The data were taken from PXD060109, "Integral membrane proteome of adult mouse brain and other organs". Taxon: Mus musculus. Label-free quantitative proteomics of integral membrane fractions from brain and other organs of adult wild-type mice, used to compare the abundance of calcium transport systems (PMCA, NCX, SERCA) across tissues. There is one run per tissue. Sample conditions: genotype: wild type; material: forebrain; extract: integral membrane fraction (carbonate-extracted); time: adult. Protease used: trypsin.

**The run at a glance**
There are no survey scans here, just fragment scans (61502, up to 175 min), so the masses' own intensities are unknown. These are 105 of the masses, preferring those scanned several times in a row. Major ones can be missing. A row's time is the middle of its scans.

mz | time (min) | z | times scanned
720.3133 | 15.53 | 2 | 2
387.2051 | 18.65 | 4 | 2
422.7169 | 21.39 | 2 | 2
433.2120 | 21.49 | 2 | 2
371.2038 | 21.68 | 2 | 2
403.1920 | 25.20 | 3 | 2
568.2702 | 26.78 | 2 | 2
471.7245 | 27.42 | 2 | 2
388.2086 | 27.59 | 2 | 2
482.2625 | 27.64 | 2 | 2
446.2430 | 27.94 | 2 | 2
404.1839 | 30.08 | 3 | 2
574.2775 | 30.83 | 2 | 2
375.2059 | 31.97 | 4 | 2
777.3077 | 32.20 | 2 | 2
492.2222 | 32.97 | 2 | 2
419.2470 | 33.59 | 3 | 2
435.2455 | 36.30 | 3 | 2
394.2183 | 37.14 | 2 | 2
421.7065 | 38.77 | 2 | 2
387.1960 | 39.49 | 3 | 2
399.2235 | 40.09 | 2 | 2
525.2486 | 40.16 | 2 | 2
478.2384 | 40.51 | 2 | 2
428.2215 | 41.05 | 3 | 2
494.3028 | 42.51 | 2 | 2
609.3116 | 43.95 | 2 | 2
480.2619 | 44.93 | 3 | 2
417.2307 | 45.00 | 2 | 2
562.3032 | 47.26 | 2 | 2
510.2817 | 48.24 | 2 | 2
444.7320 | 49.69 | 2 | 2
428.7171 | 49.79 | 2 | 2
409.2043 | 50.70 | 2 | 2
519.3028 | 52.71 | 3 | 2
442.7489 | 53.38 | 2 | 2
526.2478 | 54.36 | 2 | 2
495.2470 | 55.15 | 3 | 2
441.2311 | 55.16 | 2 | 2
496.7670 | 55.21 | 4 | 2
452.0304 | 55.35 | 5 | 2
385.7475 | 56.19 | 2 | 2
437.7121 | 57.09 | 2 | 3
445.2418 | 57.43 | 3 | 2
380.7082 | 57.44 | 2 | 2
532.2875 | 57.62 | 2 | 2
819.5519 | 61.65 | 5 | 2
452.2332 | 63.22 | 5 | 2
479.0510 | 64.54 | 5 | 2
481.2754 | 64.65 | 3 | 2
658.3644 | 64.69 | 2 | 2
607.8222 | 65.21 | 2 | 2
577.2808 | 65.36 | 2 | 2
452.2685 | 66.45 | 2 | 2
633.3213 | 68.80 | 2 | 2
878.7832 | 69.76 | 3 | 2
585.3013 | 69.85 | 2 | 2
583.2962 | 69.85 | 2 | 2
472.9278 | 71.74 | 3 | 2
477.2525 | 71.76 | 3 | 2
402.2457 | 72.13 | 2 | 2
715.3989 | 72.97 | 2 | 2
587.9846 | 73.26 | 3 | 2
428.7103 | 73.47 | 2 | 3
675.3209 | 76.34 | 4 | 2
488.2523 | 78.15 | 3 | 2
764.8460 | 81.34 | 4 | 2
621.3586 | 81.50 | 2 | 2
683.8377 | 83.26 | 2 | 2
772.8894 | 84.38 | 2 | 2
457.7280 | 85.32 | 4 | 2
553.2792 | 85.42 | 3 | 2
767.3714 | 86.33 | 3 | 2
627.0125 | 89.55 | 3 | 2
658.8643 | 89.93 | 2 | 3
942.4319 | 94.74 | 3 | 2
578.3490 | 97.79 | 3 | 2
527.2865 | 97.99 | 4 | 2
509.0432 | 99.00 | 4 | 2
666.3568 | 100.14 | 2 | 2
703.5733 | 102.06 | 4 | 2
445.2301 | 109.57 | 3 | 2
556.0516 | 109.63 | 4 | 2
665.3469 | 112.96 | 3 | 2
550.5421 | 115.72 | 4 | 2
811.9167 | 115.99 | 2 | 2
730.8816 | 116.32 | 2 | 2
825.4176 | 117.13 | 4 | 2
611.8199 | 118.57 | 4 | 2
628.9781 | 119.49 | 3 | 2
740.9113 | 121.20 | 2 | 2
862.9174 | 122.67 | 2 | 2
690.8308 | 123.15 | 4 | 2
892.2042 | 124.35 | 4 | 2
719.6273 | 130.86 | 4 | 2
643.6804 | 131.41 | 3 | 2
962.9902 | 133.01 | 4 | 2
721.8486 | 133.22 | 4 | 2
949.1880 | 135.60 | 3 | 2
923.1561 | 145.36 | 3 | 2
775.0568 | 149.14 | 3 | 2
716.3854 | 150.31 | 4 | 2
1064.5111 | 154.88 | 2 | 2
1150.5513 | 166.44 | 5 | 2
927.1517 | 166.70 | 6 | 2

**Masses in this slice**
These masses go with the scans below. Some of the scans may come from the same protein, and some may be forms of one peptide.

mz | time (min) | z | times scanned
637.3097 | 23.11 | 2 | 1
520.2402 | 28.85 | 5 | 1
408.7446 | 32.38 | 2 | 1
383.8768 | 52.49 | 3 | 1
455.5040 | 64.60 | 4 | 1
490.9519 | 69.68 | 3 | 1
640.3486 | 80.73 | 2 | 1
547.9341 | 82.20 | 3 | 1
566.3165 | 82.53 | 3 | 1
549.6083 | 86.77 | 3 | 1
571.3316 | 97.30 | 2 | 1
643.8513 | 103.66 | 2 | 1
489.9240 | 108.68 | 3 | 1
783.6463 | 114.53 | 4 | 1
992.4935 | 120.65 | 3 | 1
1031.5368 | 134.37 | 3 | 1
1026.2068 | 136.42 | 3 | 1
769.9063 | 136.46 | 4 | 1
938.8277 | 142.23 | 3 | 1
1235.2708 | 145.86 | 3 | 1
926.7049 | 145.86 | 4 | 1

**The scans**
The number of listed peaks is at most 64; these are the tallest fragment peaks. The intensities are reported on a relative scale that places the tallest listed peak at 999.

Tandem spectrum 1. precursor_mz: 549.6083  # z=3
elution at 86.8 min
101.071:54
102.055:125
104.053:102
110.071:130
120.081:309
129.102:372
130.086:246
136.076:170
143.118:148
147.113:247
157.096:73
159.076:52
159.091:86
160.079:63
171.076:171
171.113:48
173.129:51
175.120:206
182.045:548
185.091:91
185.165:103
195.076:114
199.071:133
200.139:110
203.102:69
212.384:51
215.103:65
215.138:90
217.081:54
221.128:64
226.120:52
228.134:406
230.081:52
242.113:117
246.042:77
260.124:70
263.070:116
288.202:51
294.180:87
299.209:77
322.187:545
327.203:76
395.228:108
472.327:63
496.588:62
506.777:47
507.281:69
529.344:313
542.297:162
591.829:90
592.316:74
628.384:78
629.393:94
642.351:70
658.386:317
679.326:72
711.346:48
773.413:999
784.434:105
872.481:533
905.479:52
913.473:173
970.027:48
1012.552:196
Peak assignments: 129.102 y1-H2O | 120.081 immonium F | 147.113 y1 | 130.086 y1-NH3 | 1012.552 y8 | 913.473 y7 | 542.297 y4 | 199.071 b2-CH4SO | 102.055 immonium E | 242.113 TTG-H2O internal | 263.070 b2 | 395.228 y3 | 784.434 y6 | 104.053 immonium M | 591.829 y10++ | 294.180 y2 | 260.124 TTG internal | 642.351 y11++ | 506.777 y8++
Best hit: DM[+15.9949]TTGIVENKFTFK, near certain
Protein: Guanine nucleotide-binding protein G(z) subunit alpha (Gnaz, O70443)

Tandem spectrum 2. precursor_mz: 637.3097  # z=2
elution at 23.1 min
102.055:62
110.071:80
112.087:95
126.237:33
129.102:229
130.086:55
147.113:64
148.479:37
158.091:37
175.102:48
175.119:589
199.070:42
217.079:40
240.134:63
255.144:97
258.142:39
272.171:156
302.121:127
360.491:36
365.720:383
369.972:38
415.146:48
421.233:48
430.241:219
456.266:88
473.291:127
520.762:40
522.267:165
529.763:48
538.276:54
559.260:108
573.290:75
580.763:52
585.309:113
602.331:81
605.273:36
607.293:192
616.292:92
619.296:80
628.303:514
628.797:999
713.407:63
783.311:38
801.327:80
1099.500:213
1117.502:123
Peak assignments: 628.797 prec-NH3++ | 175.119 y1 | 628.303 prec-H2O++ | 365.720 y6++ | 430.241 y7++ | 1099.500 b10 | 473.291 y4 | 585.309 y5-NH3 | 112.087 immonium R-NH3 | 456.266 y4-NH3 | 602.331 y5 | 801.327 b7 | 240.134 EK-H2O internal | 713.407 y6-NH3 | 102.055 immonium E | 538.276 y9++ | 529.763 y9-NH3++ | 421.233 y7-H2O++ | 415.146 b4 | 199.070 b2 | 258.142 EK internal | 783.311 b7-H2O | 158.091 y1-NH3
Best hit: [-17.0265]-QSSEEKEAARR, near certain
Protein: Guanine nucleotide-binding protein G(z) subunit alpha (Gnaz, O70443)

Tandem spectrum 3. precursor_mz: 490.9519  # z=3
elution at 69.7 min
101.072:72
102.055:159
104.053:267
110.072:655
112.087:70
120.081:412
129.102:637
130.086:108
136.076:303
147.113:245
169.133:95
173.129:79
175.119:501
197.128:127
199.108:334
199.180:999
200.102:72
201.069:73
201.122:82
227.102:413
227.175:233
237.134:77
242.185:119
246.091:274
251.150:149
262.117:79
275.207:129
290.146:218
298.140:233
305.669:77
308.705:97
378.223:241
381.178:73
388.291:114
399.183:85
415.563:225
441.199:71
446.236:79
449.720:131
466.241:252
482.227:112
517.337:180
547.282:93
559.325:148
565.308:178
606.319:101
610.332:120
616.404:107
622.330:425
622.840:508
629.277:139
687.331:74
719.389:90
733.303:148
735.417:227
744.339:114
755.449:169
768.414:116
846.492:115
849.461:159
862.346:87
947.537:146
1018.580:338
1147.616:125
Peak assignments: 199.180 a2 | 129.102 y1-H2O | 622.840 y11++ | 1018.580 y9 | 147.113 y1 | 227.175 b2 | 298.140 PEA internal | 415.563 y11+++ | 517.337 y4 | 565.308 y10-H2O++ | 102.055 immonium E | 947.537 y8 | 629.277 PEATTE internal | 275.207 y2 | 1147.616 y10 | 846.492 y7 | 388.291 y3 | 130.086 y1-NH3 | 616.404 y5 | 308.705 y5++
Best hit: LLPEATTEVEIKK, near certain
Protein: Sodium channel protein type 8 subunit alpha (Scn8a, Q9WTU3)
Apparently also in the isolation window: MNLGVGAYR (2+, m/z 490.75): 175.119 y1 | 246.091 b2 | 466.241 y4 | 622.330 y6 | 735.417 y7 | 849.461 y8

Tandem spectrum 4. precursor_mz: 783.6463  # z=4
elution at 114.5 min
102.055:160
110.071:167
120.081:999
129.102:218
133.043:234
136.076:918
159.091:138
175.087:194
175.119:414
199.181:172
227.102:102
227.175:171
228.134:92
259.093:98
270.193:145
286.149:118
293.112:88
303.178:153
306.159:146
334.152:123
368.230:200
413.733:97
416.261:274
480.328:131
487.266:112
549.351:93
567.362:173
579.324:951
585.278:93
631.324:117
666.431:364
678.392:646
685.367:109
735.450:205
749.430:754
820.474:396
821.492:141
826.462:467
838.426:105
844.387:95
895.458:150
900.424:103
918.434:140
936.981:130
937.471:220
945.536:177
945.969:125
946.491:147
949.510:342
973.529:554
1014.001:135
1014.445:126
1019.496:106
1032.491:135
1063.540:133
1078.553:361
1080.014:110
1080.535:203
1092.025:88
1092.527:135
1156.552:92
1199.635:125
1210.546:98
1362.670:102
Peak assignments: 120.081 immonium F | 579.324 y4 | 136.076 immonium Y | 749.430 y6 | 678.392 y5 | 973.529 b8 | 826.462 b7 | 175.119 y1 | 820.474 y7 | 666.431 b6 | 1078.553 y9 | 949.510 y8 | 416.261 y3 | 133.043 immonium C(cam) | 937.471 b16-NH3++ | 945.536 a8 | 567.362 b5 | 102.055 immonium E | 303.178 y2 | 895.458 b15++ | 270.193 b2 | 1092.527 b18++ isotope | 480.328 b4 | 936.981 b16-H2O++ | 1199.635 b10 | 945.969 b16++ | 286.149 y2-NH3 | 487.266 b8++ | 1080.014 y18++ | 838.426 b14++ | 227.102 PE internal | 259.093 EE internal | 413.733 b7++ | 549.351 b5-H2O | 1156.552 b19++ | 1092.025 b18++ | 293.112 EY internal
Best hit: RIPLSVC[+57.0215]FPEYKGQNTYEEAAVYIQR, near certain
Protein: Guanine nucleotide-binding protein G(z) subunit alpha (Gnaz, O70443)

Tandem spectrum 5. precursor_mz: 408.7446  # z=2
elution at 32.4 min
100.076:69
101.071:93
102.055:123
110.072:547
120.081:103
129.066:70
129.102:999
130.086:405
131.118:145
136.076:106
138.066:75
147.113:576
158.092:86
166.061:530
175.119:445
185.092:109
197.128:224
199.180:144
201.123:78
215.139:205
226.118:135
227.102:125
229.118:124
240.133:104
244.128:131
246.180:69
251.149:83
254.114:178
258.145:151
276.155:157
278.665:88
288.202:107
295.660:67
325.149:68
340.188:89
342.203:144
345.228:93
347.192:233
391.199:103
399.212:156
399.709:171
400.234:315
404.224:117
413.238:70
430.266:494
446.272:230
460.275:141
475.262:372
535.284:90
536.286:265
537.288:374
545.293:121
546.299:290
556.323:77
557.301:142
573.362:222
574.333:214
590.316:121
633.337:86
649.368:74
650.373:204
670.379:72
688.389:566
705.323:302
Peak assignments: 129.102 y1-H2O | 147.113 y1 | 688.389 y6 | 130.086 y1-NH3 | 400.234 prec-NH3++ | 347.192 y3 | 573.362 y5 | 276.155 y2 | 258.145 y2-H2O | 342.203 DLL internal | 460.275 y4 | 226.118 b2-H2O | 244.128 b2 | 227.102 b2-NH3 | 102.055 immonium E | 340.188 b3-NH3 | 670.379 b6 | 413.238 DLLA internal
Best hit: KDLLAEK, near certain
Protein: Guanine nucleotide-binding protein G(z) subunit alpha (Gnaz, O70443) (or a close relative)

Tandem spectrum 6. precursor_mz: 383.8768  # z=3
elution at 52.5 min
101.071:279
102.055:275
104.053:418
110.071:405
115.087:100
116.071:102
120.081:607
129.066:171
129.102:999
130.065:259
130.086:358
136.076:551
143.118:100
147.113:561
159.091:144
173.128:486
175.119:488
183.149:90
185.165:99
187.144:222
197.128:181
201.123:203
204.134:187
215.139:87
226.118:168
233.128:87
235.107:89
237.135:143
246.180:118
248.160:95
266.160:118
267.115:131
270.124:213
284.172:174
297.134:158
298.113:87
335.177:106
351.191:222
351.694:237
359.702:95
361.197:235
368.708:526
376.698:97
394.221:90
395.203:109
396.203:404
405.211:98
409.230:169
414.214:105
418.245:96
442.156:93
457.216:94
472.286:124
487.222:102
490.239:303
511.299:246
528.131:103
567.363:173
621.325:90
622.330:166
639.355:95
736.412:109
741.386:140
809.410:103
Peak assignments: 129.102 y1-H2O | 147.113 y1 | 368.708 y6++ | 110.071 immonium H | 396.203 b3-H2O | 130.086 y1-NH3 | 101.071 a1 | 511.299 y4 | 284.172 y2 | 622.330 y5-NH3 | 297.134 b2-H2O | 159.091 immonium W | 266.160 y2-H2O | 736.412 y6 | 395.203 y3-NH3 | 414.214 b3 | 418.245 y7++ | 639.355 y5 | 394.221 y3-H2O
Best hit: QWVPQVQHK, near certain
Protein: CAP-Gly domain-containing linker protein 3 (Clip3, B9EHT4)

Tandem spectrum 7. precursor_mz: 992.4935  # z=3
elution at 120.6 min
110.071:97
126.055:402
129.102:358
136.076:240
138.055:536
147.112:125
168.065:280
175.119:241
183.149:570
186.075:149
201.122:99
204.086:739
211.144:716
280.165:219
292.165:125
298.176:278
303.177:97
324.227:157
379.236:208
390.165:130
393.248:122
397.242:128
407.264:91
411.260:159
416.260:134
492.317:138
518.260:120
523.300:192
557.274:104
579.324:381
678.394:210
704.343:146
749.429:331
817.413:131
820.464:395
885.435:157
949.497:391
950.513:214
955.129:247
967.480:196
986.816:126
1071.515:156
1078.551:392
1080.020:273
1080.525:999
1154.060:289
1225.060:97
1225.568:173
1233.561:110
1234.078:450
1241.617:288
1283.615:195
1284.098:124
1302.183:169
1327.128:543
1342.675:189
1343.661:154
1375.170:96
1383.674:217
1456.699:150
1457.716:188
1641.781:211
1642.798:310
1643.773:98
Against scan 4, the neutral mass is about 156.10 Da lighter. Shared peaks include scan 4's y3, y4, y5, y6, y7, y8, y9 and y18++. Moved by the same mass: that scan's b4 to 324.227 (b3 here), b5 to 411.260 (b4 here), b8 to 817.413 (b7 here).
Peak assignments: 211.144 b2 | 183.149 a2 | 820.464 y7 | 1078.551 y9 | 949.497 y8 | 579.324 y4 | 749.429 y6 | 1642.798 y14 isotope | 1241.617 y10 | 298.176 PLS internal | 1080.020 y18++ | 175.119 y1 | 136.076 immonium Y | 280.165 PLS-H2O internal | 1641.781 y14 | 678.394 y5 | 1342.675 y11 | 1225.568 y20-NH3++ isotope | 411.260 b4 | 324.227 b3 | 885.435 y15++ | 1071.515 y18-NH3++ | 1456.699 y12 | 704.343 PLSVC[+57.0215]F internal | 492.317 b5-H2O | 416.260 y3 | 817.413 b7 | 390.165 PEY internal | 397.242 PLSV internal | 986.816 prec-NH3+++ | 292.165 YK internal | 393.248 b4-H2O | 518.260 PEYK internal | 1233.561 y20++ | 557.274 PLSVC[+57.0215] internal | 201.122 LS internal | 303.177 y2 | 1225.060 y20-NH3++
Best hit: IPLSVC[+57.0215]FPEYKGQNTYEEAAVYIQR, near certain
Protein: Guanine nucleotide-binding protein G(z) subunit alpha (Gnaz, O70443)

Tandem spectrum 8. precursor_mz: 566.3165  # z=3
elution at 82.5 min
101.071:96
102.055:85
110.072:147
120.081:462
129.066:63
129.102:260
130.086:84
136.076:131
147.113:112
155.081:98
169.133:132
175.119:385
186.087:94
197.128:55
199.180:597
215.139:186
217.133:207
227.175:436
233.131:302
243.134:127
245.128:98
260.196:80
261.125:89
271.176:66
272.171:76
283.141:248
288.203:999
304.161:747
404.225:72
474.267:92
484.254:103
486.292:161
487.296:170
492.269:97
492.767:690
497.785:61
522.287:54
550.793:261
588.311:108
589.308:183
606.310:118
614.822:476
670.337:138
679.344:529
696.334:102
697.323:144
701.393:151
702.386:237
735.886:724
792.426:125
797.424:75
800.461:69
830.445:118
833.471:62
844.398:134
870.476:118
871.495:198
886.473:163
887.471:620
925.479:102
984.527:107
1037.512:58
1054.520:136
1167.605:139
Peak assignments: 304.161 y2 | 735.886 y13++ | 199.180 a2 | 679.344 y12++ | 614.822 y11++ | 227.175 b2 | 175.119 y1 | 550.793 y10++ | 670.337 y12-H2O++ | 792.426 y14++ | 606.310 y11-NH3++ | 101.071 immonium Q | 102.055 immonium E | 522.287 y9++
Best hit: LLLEQGAAVNLRDER, near certain
Protein: Ankyrin repeat domain-containing protein 63 (Ankrd63, A2ARS0)
Apparently also in the isolation window: FPGQLNADLR (2+, m/z 565.80): 245.128 b2 | 288.203 y2 | 474.267 y4 | 588.311 y5 | 701.393 y6 | 886.473 y8

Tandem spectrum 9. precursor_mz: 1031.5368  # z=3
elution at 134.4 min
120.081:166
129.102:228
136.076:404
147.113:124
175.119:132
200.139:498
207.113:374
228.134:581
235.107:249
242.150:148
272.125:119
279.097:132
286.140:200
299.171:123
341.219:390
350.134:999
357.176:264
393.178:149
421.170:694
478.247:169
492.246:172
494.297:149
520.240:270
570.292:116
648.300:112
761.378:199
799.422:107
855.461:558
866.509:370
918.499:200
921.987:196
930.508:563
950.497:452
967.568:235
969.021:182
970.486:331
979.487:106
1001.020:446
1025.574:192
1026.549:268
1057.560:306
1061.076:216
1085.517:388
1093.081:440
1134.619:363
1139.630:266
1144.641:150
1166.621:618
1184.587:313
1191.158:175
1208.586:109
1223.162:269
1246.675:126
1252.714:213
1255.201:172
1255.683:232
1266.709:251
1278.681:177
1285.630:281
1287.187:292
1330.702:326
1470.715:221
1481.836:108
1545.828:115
Peak assignments: 350.134 b3 | 421.170 b4 | 1166.621 y22++ | 228.134 VQ internal | 930.508 y8 | 200.139 VQ-CO internal | 950.497 y18++ | 1001.020 y19++ | 1093.081 y21++ | 136.076 immonium Y | 341.219 VQL internal | 207.113 a2 | 866.509 y8-CH4SO | 1134.619 y22-CH4SO++ | 1330.702 y12 | 1057.560 y20++ | 1287.187 y24++ | 520.240 b5 | 1223.162 y23++ | 1266.709 y12-CH4SO | 235.107 b2 | 1255.683 y11-H2O | 1061.076 y21-CH4SO++ | 918.499 y18-CH4SO++ | 286.140 DAV internal | 761.378 b7 | 921.987 y17++ | 969.021 y19-CH4SO++ | 1278.681 y24-NH3++ | 1191.158 y23-CH4SO++ | 492.246 a5 | 478.247 y4 | 120.081 immonium F | 1144.641 y10 | 393.178 a4 | 242.150 QL internal | 279.097 YD internal | 175.119 y1 | 299.171 AVQ internal | 570.292 PAESKG internal | 1545.828 y14 | 648.300 b6 | 1481.836 y14-CH4SO | 979.487 b9
Best hit: AYDAVQLFALTGPAESKGEITPELLGVM[+15.9949]R, near certain
Protein: Guanine nucleotide-binding protein G(z) subunit alpha (Gnaz, O70443)

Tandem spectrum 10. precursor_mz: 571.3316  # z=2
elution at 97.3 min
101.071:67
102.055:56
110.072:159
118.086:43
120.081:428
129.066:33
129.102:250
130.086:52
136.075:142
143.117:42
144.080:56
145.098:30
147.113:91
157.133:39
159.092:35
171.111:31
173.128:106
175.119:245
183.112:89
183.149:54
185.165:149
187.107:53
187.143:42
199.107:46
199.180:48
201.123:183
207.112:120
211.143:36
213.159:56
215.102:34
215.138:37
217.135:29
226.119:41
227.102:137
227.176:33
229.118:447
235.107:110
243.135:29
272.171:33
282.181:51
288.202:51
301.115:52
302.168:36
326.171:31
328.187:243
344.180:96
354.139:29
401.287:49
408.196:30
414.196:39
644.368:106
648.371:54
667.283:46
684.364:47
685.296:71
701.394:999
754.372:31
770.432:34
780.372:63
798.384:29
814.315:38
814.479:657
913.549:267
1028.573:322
Peak assignments: 701.394 y6 | 814.479 y7 | 229.118 b2 | 1028.573 y9 | 913.549 y8 | 175.119 y1 | 328.187 b3 | 201.123 a2 | 185.165 VI-CO internal | 644.368 y5 | 213.159 VI internal | 102.055 immonium E | 187.107 DV-CO internal | 301.115 GNE internal | 288.202 y2 | 401.287 y3 | 199.180 IL-CO internal | 684.364 y6-NH3 | 143.117 IG-CO internal | 414.196 IGNE internal | 215.138 EI-CO internal | 215.102 DV internal | 227.176 IL internal | 171.111 IG internal | 243.135 EI internal
Best hit: IDVIGNEILR, near certain
Protein: CAP-Gly domain-containing linker protein 3 (Clip3, B9EHT4)

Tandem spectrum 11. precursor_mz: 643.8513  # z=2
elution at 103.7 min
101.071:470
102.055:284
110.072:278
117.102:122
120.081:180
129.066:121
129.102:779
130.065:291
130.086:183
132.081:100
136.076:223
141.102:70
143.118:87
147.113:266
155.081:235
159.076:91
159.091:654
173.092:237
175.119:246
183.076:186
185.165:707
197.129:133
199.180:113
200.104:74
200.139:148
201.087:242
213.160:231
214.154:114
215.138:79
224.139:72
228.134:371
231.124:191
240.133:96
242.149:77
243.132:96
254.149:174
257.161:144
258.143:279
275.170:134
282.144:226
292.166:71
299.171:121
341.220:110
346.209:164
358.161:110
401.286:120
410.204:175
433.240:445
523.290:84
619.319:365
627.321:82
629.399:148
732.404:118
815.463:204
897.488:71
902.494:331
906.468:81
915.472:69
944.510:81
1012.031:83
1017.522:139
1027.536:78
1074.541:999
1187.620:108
Peak assignments: 1074.541 y10 | 185.165 a2 | 902.494 y8 | 102.055 immonium E | 175.119 y1 | 213.160 b2 | 815.463 y7 | 629.399 y5 | 1017.522 y9 | 401.286 y3 | 358.161 ELD internal | 1187.620 y11
Best hit: VLGDSGELDILR, near certain
Protein: Sodium channel protein type 8 subunit alpha (Scn8a, Q9WTU3)
Apparently also in the isolation window: EAVQLLEDYKHGTLRPGVTNEQLWSAQK (5+, m/z 642.94): 147.113 y1 | 201.087 b2 | 275.170 y2 | 346.209 y3 | 433.240 y4 | 619.319 y5 | 732.404 y6

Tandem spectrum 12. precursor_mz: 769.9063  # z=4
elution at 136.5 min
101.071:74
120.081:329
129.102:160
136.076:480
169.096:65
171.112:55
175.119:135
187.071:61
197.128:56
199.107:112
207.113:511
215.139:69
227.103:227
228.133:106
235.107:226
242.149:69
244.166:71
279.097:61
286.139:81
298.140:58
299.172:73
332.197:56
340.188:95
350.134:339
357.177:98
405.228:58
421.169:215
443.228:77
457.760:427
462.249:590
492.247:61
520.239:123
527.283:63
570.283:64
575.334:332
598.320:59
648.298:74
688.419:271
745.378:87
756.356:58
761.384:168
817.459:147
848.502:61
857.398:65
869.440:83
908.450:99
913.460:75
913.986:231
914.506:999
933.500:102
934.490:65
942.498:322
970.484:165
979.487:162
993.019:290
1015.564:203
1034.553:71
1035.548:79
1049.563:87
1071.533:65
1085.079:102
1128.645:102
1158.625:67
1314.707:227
Against scan 9, the neutral mass is about 15.99 Da lighter. The peaks in common include scan 9's b2, b3, b4, b5, b6, b7, b9 and y1. Shifted by that mass, divided by the ion's charge: that scan's y4 to 462.249, y8 to 914.506, y10 to 1128.645, y12 to 1314.707, y17++ to 913.986.
Peak assignments: 914.506 y8 | 462.249 y4 | 207.113 a2 | 136.076 immonium Y | 457.760 y8++ | 350.134 b3 | 575.334 y5 | 120.081 immonium F | 942.498 y18++ | 993.019 y19++ | 688.419 y6 | 913.986 y17++ | 227.103 PE internal | 1314.707 y12 | 235.107 b2 | 421.169 b4 | 1015.564 y9 | 761.384 b7 | 979.487 b9 | 817.459 y7 | 175.119 y1 | 520.239 b5 | 199.107 TP internal | 228.133 VQ internal | 933.500 y18-H2O++ | 1085.079 y21++ | 1128.645 y10 | 908.450 b8 | 340.188 PEL internal | 1049.563 y20++ | 286.139 DAV internal | 648.298 b6 | 101.071 immonium Q | 299.172 AVQ internal | 242.149 QL internal | 215.139 LT internal | 1158.625 y22++ | 169.096 PA internal | 279.097 YD internal | 187.071 DA internal | 492.247 a5 | 405.228 y3 | 298.140 PAE internal | 332.197 LFA internal | 197.128 LT-H2O internal | 171.112 AV internal
Best hit: AYDAVQLFALTGPAESKGEITPELLGVMR, near certain
Protein: Guanine nucleotide-binding protein G(z) subunit alpha (Gnaz, O70443)

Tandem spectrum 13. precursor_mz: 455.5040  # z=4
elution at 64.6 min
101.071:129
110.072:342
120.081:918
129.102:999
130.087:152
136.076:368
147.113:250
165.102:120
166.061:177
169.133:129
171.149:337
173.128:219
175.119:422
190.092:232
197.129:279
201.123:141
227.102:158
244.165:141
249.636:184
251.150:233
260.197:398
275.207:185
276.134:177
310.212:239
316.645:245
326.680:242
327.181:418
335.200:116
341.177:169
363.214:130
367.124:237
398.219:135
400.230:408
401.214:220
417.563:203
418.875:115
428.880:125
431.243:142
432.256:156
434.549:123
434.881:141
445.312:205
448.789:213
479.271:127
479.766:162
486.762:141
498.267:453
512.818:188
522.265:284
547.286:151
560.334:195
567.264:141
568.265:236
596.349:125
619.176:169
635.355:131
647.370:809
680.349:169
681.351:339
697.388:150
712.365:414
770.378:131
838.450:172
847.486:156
Peak assignments: nothing assigned
Best hit: no reliable match

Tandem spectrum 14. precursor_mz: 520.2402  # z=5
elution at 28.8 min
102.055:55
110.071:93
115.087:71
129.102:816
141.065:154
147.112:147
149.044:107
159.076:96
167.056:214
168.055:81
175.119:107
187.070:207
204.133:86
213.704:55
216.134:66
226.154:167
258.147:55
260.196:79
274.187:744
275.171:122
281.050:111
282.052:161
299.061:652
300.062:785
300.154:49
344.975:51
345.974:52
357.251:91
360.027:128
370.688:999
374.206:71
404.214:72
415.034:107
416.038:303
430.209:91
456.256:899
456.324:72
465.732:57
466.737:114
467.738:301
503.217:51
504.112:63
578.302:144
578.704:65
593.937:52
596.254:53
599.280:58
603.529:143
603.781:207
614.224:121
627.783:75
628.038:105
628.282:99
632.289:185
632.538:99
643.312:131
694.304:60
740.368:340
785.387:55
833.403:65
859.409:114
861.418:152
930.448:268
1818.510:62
Peak assignments: 129.102 y1-H2O | 930.448 y9 | 187.070 b2 | 147.112 y1 | 578.302 y11++ | 275.171 y3 | 614.224 b11++ | 159.076 a2 | 110.071 immonium H | 204.133 y2 | 404.214 y4 | 833.403 y8 | 694.304 b19+++ | 465.732 y9++ | 102.055 immonium E | 258.147 y3-NH3
Best hit: ADGSHREDDEDSKPKPNSDLEAGK, very likely
Protein: Sodium channel protein type 8 subunit alpha (Scn8a, Q9WTU3)

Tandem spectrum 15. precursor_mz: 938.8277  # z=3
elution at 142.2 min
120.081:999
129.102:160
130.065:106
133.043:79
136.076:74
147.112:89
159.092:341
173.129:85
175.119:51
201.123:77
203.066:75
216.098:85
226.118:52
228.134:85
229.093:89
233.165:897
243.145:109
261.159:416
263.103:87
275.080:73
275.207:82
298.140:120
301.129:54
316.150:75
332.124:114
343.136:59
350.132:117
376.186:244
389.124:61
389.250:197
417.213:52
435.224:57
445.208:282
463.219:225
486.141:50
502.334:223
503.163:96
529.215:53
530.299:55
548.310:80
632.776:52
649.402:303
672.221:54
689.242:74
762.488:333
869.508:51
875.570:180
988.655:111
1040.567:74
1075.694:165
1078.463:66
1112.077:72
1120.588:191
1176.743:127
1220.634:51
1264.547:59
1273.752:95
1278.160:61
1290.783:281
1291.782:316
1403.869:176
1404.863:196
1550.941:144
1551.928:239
Peak assignments: 120.081 immonium F | 233.165 a2 | 261.159 b2 | 159.092 immonium W | 762.488 y6 | 1291.782 y11 isotope | 649.402 y5 | 445.208 b4-H2O | 1290.783 y11 | 376.186 b3 | 463.219 b4 | 502.334 y4 | 389.250 y3 | 1404.863 y12 isotope | 875.570 y7 | 1403.869 y12 | 1075.694 y9 | 129.102 y1-H2O | 1550.941 y13 | 1176.743 y10 | 298.140 DSI-H2O internal | 350.132 FDS internal | 332.124 FDS-H2O internal | 988.655 y8 | 243.145 NK internal | 503.163 C[+57.0215]NNN internal | 1273.752 y11-NH3 | 147.112 y1 | 229.093 NN internal | 263.103 FD internal | 216.098 NT internal | 173.129 SI-CO internal | 228.134 IN internal | 275.207 y2 | 133.043 immonium C(cam) | 201.123 SI internal | 203.066 DS internal | 316.150 DSI internal | 275.080 C[+57.0215]N internal | 1078.463 b9 | 389.124 C[+57.0215]NN internal | 1264.547 b10 | 343.136 NNN internal | 435.224 a4 | 301.129 NW internal | 529.215 NNNW internal
Best hit: LFDSIC[+57.0215]NNNWFINTSLILFLNKK, near certain
Protein: Guanine nucleotide-binding protein G(z) subunit alpha (Gnaz, O70443)

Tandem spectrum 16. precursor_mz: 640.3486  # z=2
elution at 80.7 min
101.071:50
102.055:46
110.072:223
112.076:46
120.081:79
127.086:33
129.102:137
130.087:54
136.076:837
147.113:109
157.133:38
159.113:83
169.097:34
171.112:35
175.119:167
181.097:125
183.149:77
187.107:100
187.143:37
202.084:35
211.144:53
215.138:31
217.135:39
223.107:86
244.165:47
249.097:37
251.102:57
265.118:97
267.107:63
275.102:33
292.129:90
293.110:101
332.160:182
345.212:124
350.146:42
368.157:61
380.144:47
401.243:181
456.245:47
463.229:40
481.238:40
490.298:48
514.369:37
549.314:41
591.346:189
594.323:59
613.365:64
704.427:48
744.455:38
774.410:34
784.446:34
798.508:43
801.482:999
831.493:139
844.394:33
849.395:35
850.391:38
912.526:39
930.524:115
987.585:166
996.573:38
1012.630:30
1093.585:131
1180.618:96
Peak assignments: 801.482 y7 | 136.076 immonium Y | 591.346 y5 | 332.160 b3-H2O | 401.243 y7++ | 175.119 y1 | 1093.585 y9 | 930.524 y8 | 293.110 YE internal | 187.107 b2 | 265.118 YE-CO internal | 1180.618 y10 | 223.107 SY-CO internal | 159.113 a2 | 183.149 PI-CO internal | 251.102 SY internal | 211.144 PI internal | 704.427 y6 | 490.298 y4 | 380.144 SYE internal | 102.055 immonium E | 187.143 IT-CO internal | 169.097 b2-H2O | 275.102 YE-H2O internal | 215.138 IT internal
Best hit: VSYEPITTTLR, near certain
Protein: Sodium channel protein type 8 subunit alpha (Scn8a, Q9WTU3)

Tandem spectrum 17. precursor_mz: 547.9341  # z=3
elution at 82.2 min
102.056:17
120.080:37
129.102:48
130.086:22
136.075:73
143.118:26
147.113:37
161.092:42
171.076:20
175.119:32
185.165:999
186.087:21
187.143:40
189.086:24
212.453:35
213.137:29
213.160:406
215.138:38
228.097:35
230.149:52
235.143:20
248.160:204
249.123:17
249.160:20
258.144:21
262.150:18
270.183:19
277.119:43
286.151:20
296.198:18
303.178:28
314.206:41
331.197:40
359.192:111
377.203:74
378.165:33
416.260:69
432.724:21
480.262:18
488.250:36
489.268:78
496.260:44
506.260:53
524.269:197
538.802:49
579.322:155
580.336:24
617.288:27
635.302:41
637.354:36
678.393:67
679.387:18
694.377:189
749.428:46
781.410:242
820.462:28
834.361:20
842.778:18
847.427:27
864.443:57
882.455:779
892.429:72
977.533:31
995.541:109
Relative to scan 7, this peptide measures about 1333.68 Da lighter. Recurring here: scan 7's y1, y2, y3, y4, y5, y6 and y7.
Peak assignments: 579.322 y4 | 136.075 immonium Y | 416.260 y3 | 678.393 y5 | 749.428 y6 | 175.119 y1 | 820.462 y7 | 303.178 y2 | 186.087 b2 | 286.151 y2-NH3 | 102.056 immonium E
Best hit: GQNTYEEAAVYIQR, very likely
Protein: Guanine nucleotide-binding protein G(z) subunit alpha (Gnaz, O70443)
Apparently also in the isolation window: VLTSGIFETK (2+, m/z 547.81): 147.113 y1 | 213.160 b2 | 248.160 y2 | 314.206 b3 | 377.203 y3 | 524.269 y4 | 637.354 y5 | 694.377 y6 | 781.410 y7 | 882.455 y8 | 995.541 y9

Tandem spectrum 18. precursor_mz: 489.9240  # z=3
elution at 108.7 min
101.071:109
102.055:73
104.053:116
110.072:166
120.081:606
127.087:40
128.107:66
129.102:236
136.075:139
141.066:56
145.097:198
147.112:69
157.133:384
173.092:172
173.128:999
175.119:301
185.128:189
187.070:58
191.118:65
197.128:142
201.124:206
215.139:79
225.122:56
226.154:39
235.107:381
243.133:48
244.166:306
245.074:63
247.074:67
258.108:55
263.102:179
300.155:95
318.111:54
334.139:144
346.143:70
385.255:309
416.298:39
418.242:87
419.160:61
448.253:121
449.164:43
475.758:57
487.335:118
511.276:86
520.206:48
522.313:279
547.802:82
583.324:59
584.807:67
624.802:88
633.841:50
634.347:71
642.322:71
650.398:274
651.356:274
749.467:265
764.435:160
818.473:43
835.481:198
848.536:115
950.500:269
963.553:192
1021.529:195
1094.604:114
Peak assignments: 120.081 immonium F | 157.133 a2 | 385.255 y3 | 175.119 y1 | 522.313 y4 | 651.356 y5 | 950.500 y8 | 835.481 y7 | 185.128 b2 | 110.072 immonium H | 764.435 y6 | 334.139 ADF internal | 300.155 b3 | 418.242 y7++ | 511.276 y9++ | 102.055 immonium E | 642.322 y11++ | 584.807 y10++ | 475.758 y8++ | 258.108 ADA internal | 449.164 DFAD internal
Best hit: LADFADALEHPLR, near certain
Protein: Sodium channel protein type 8 subunit alpha (Scn8a, Q9WTU3)
Apparently also in the isolation window: TVTAMDVVYALKR (3+, m/z 489.61): 201.124 b2 | 416.298 y3 | 487.335 y4 | 650.398 y5 | 749.467 y6 | 848.536 y7 | 1094.604 y9

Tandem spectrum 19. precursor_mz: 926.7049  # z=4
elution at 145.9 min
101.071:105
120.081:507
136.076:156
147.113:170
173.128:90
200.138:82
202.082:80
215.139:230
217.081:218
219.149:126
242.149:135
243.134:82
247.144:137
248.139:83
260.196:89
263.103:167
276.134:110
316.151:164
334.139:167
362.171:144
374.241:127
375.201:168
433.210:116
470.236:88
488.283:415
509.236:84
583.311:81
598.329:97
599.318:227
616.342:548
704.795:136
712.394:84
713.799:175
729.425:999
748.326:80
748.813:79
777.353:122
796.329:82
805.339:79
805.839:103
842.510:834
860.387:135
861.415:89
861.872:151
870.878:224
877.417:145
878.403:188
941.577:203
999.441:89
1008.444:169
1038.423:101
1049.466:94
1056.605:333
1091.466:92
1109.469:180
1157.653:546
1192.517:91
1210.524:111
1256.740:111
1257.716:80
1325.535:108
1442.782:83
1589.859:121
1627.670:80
Peak assignments: 729.425 y6 | 842.510 y7 | 616.342 y5 | 1157.653 y10 | 120.081 immonium F | 488.283 y4 | 1056.605 y9 | 215.139 a2 | 599.318 y5-NH3 | 870.878 b15++ | 217.081 TD internal | 941.577 y8 | 878.403 b7 | 1109.469 b9 | 713.799 b12++ | 147.113 y1 | 1008.444 b17++ | 375.201 QFV internal | 334.139 FDA internal | 263.103 FD internal | 316.151 VTD internal | 136.076 immonium Y | 861.872 b15-H2O++ | 362.171 VFD internal | 247.144 FV internal | 704.795 b12-H2O++ | 242.149 IQ internal | 860.387 b7-H2O | 374.241 y3 | 219.149 FV-CO internal | 777.353 b6 | 1589.859 y14 | 433.210 VFDA internal | 1210.524 b10 | 276.134 QF internal | 1325.535 b11 | 101.071 immonium Q | 805.839 b14-H2O++ isotope | 1038.423 b8 | 1049.466 b18-NH3++ | 1091.466 b9-H2O | 1192.517 b10-H2O | 999.441 b17-H2O++ | 260.196 y2 | 470.236 IQNN internal | 509.236 FVFD internal | 712.394 y6-NH3 | 248.139 QF-CO internal | 1442.782 y13 | 243.134 b2 | 202.082 SN internal | 1627.670 b14 | 805.339 b14-H2O++
Best hit: EIYSHFTC[+57.0215]ATDTSNIQFVFDAVTDVIIQNNLK, near certain
Protein: Guanine nucleotide-binding protein G(z) subunit alpha (Gnaz, O70443)

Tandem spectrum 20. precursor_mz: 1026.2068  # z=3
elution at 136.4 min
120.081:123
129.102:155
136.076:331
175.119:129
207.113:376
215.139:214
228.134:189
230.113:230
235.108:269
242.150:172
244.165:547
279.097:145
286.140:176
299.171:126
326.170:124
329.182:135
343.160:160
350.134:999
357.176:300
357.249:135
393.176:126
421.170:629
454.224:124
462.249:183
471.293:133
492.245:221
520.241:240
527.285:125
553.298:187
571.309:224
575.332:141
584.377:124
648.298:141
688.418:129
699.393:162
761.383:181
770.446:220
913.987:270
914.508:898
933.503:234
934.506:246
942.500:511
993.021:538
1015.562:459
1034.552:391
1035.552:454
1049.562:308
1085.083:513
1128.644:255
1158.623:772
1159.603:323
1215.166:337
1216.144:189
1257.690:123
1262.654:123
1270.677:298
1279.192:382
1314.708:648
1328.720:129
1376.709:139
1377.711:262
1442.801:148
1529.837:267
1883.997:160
The same neutral mass as scan 12, at another charge and at about the same time. Recurring here: that scan's y10, y12, y17++, y18++, y19++, y20++, y21++ and y22++.
Peak assignments: 350.134 b3 | 914.508 y8 | 1158.623 y22++ | 1314.708 y12 | 421.170 b4 | 993.021 y19++ | 1085.083 y21++ | 942.500 y18++ | 1015.562 y9 | 1279.192 y24++ | 207.113 a2 | 1215.166 y23++ | 136.076 immonium Y | 1049.562 y20++ | 1270.677 y24-NH3++ | 913.987 y17++ | 235.108 b2 | 1529.837 y14 | 1377.711 b27-NH3++ | 1128.644 y10 | 520.241 b5 | 933.503 y18-H2O++ | 492.245 a5 | 215.139 LT internal | 228.134 VQ internal | 462.249 y4 | 761.383 b7 | 286.140 DAV internal | 242.150 QL internal | 1883.997 y18 | 1442.801 y13 | 279.097 YD internal | 648.298 b6 | 575.332 y5 | 1328.720 y25++ | 175.119 y1 | 688.418 y6 | 393.176 a4 | 299.171 AVQ internal | 120.081 immonium F | 1257.690 y11
Best hit: AYDAVQLFALTGPAESKGEITPELLGVMR, near certain
Protein: Guanine nucleotide-binding protein G(z) subunit alpha (Gnaz, O70443)
Apparently also in the isolation window: EITQVQSLIQDTNDINDITYADLNLPK (3+, m/z 1025.52): 244.165 y2 | 357.249 y3 | 471.293 y4 | 571.309 b5 | 584.377 y5 | 770.446 y7 | 1034.552 y9 | 1262.654 y11 | 1376.709 y12

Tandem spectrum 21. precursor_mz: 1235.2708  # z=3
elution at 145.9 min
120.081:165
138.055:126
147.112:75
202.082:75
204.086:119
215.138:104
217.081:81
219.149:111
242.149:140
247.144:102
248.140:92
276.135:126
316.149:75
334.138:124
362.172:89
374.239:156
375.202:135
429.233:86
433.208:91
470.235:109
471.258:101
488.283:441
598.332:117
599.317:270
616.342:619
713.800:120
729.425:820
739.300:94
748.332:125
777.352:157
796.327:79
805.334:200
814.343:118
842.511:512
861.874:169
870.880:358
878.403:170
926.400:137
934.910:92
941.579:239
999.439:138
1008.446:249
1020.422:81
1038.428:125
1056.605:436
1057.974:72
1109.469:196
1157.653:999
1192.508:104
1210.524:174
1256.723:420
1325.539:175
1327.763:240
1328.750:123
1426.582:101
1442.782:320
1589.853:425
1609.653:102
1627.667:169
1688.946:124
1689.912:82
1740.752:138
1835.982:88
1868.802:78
Same neutral mass as scan 19, in a different charge state and at about the same time. Shared peaks include scan 19's y5, y6, y7, y8, y9, y10, y13 and y14.
Peak assignments: 1157.653 y10 | 729.425 y6 | 616.342 y5 | 842.511 y7 | 488.283 y4 | 1056.605 y9 | 1589.853 y14 | 1256.723 y11 | 870.880 b15++ | 1442.782 y13 | 599.317 y5-NH3 | 1008.446 b17++ | 1327.763 y12 | 941.579 y8 | 805.334 b14-H2O++ | 1109.469 b9 | 1325.539 b11 | 1210.524 b10 | 878.403 b7 | 861.874 b15-H2O++ | 1627.667 b14 | 120.081 immonium F | 777.352 b6 | 374.239 y3 | 242.149 IQ internal | 1740.752 b15 | 999.439 b17-H2O++ | 926.400 b16-NH3++ | 375.202 QFV internal | 276.135 QF internal | 1038.428 b8 | 334.138 FDA internal | 713.800 b12++ | 814.343 b14++ | 219.149 FV-CO internal | 470.235 IQNN internal | 215.138 a2 | 1192.508 b10-H2O | 247.144 FV internal | 1609.653 b14-H2O | 1426.582 b12 | 471.258 y4-NH3 | 934.910 b16++ | 248.140 QF-CO internal | 433.208 VFDA internal | 362.172 VFD internal | 1835.982 y16 | 429.233 TDVI internal | 1020.422 b8-H2O | 217.081 TD internal | 1868.802 b16 | 316.149 VTD internal | 147.112 y1 | 202.082 SN internal | 1057.974 b18++
Best hit: EIYSHFTC[+57.0215]ATDTSNIQFVFDAVTDVIIQNNLK, near certain
Protein: Guanine nucleotide-binding protein G(z) subunit alpha (Gnaz, O70443)

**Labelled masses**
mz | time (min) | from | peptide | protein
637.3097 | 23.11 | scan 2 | [-17.0265]-QSSEEKEAARR | Gnaz
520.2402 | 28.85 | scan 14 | ADGSHREDDEDSKPKPNSDLEAGK | Scn8a
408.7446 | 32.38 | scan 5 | KDLLAEK | Gnaz (or a close relative)
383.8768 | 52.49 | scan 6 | QWVPQVQHK | Clip3
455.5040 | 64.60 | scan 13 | unknown | -
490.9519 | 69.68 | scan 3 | LLPEATTEVEIKK | Scn8a
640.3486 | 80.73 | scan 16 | VSYEPITTTLR | Scn8a
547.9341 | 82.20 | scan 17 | GQNTYEEAAVYIQR | Gnaz
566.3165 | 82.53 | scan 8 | LLLEQGAAVNLRDER | Ankrd63
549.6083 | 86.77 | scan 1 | DM[+15.9949]TTGIVENKFTFK | Gnaz
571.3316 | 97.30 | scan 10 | IDVIGNEILR | Clip3
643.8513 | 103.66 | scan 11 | VLGDSGELDILR | Scn8a
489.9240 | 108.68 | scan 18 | LADFADALEHPLR | Scn8a
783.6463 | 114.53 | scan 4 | RIPLSVC[+57.0215]FPEYKGQNTYEEAAVYIQR | Gnaz
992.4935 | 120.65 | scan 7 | IPLSVC[+57.0215]FPEYKGQNTYEEAAVYIQR | Gnaz
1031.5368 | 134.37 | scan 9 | AYDAVQLFALTGPAESKGEITPELLGVM[+15.9949]R | Gnaz
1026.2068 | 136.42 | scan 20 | AYDAVQLFALTGPAESKGEITPELLGVMR | Gnaz
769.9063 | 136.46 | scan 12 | AYDAVQLFALTGPAESKGEITPELLGVMR | Gnaz
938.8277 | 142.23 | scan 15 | LFDSIC[+57.0215]NNNWFINTSLILFLNKK | Gnaz
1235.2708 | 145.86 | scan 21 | EIYSHFTC[+57.0215]ATDTSNIQFVFDAVTDVIIQNNLK | Gnaz
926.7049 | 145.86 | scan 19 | EIYSHFTC[+57.0215]ATDTSNIQFVFDAVTDVIIQNNLK | Gnaz

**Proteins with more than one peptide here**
- Scans 1, 2, 4, 5, 7, 9, 12, 15, 17, 19, 20 and 21: 9 peptides of Guanine nucleotide-binding protein G(z) subunit alpha (Gnaz, O70443). These scans cover residues 5-15, 101-129, 180-193, 250-278, 281-306 and 319-350 of its 355 residues. 1 of the peptides could also come from a close relative.
- Scans 3, 11, 14, 16 and 18: 5 peptides of Sodium channel protein type 8 subunit alpha (Scn8a, Q9WTU3). These scans cover residues 40-63, 661-673, 1806-1818, 1853-1864 and 1879-1889 of its 1978 residues.
- Scans 6 and 10: 2 peptides of CAP-Gly domain-containing linker protein 3 (Clip3, B9EHT4). These scans cover residues 87-105 of its 547 residues.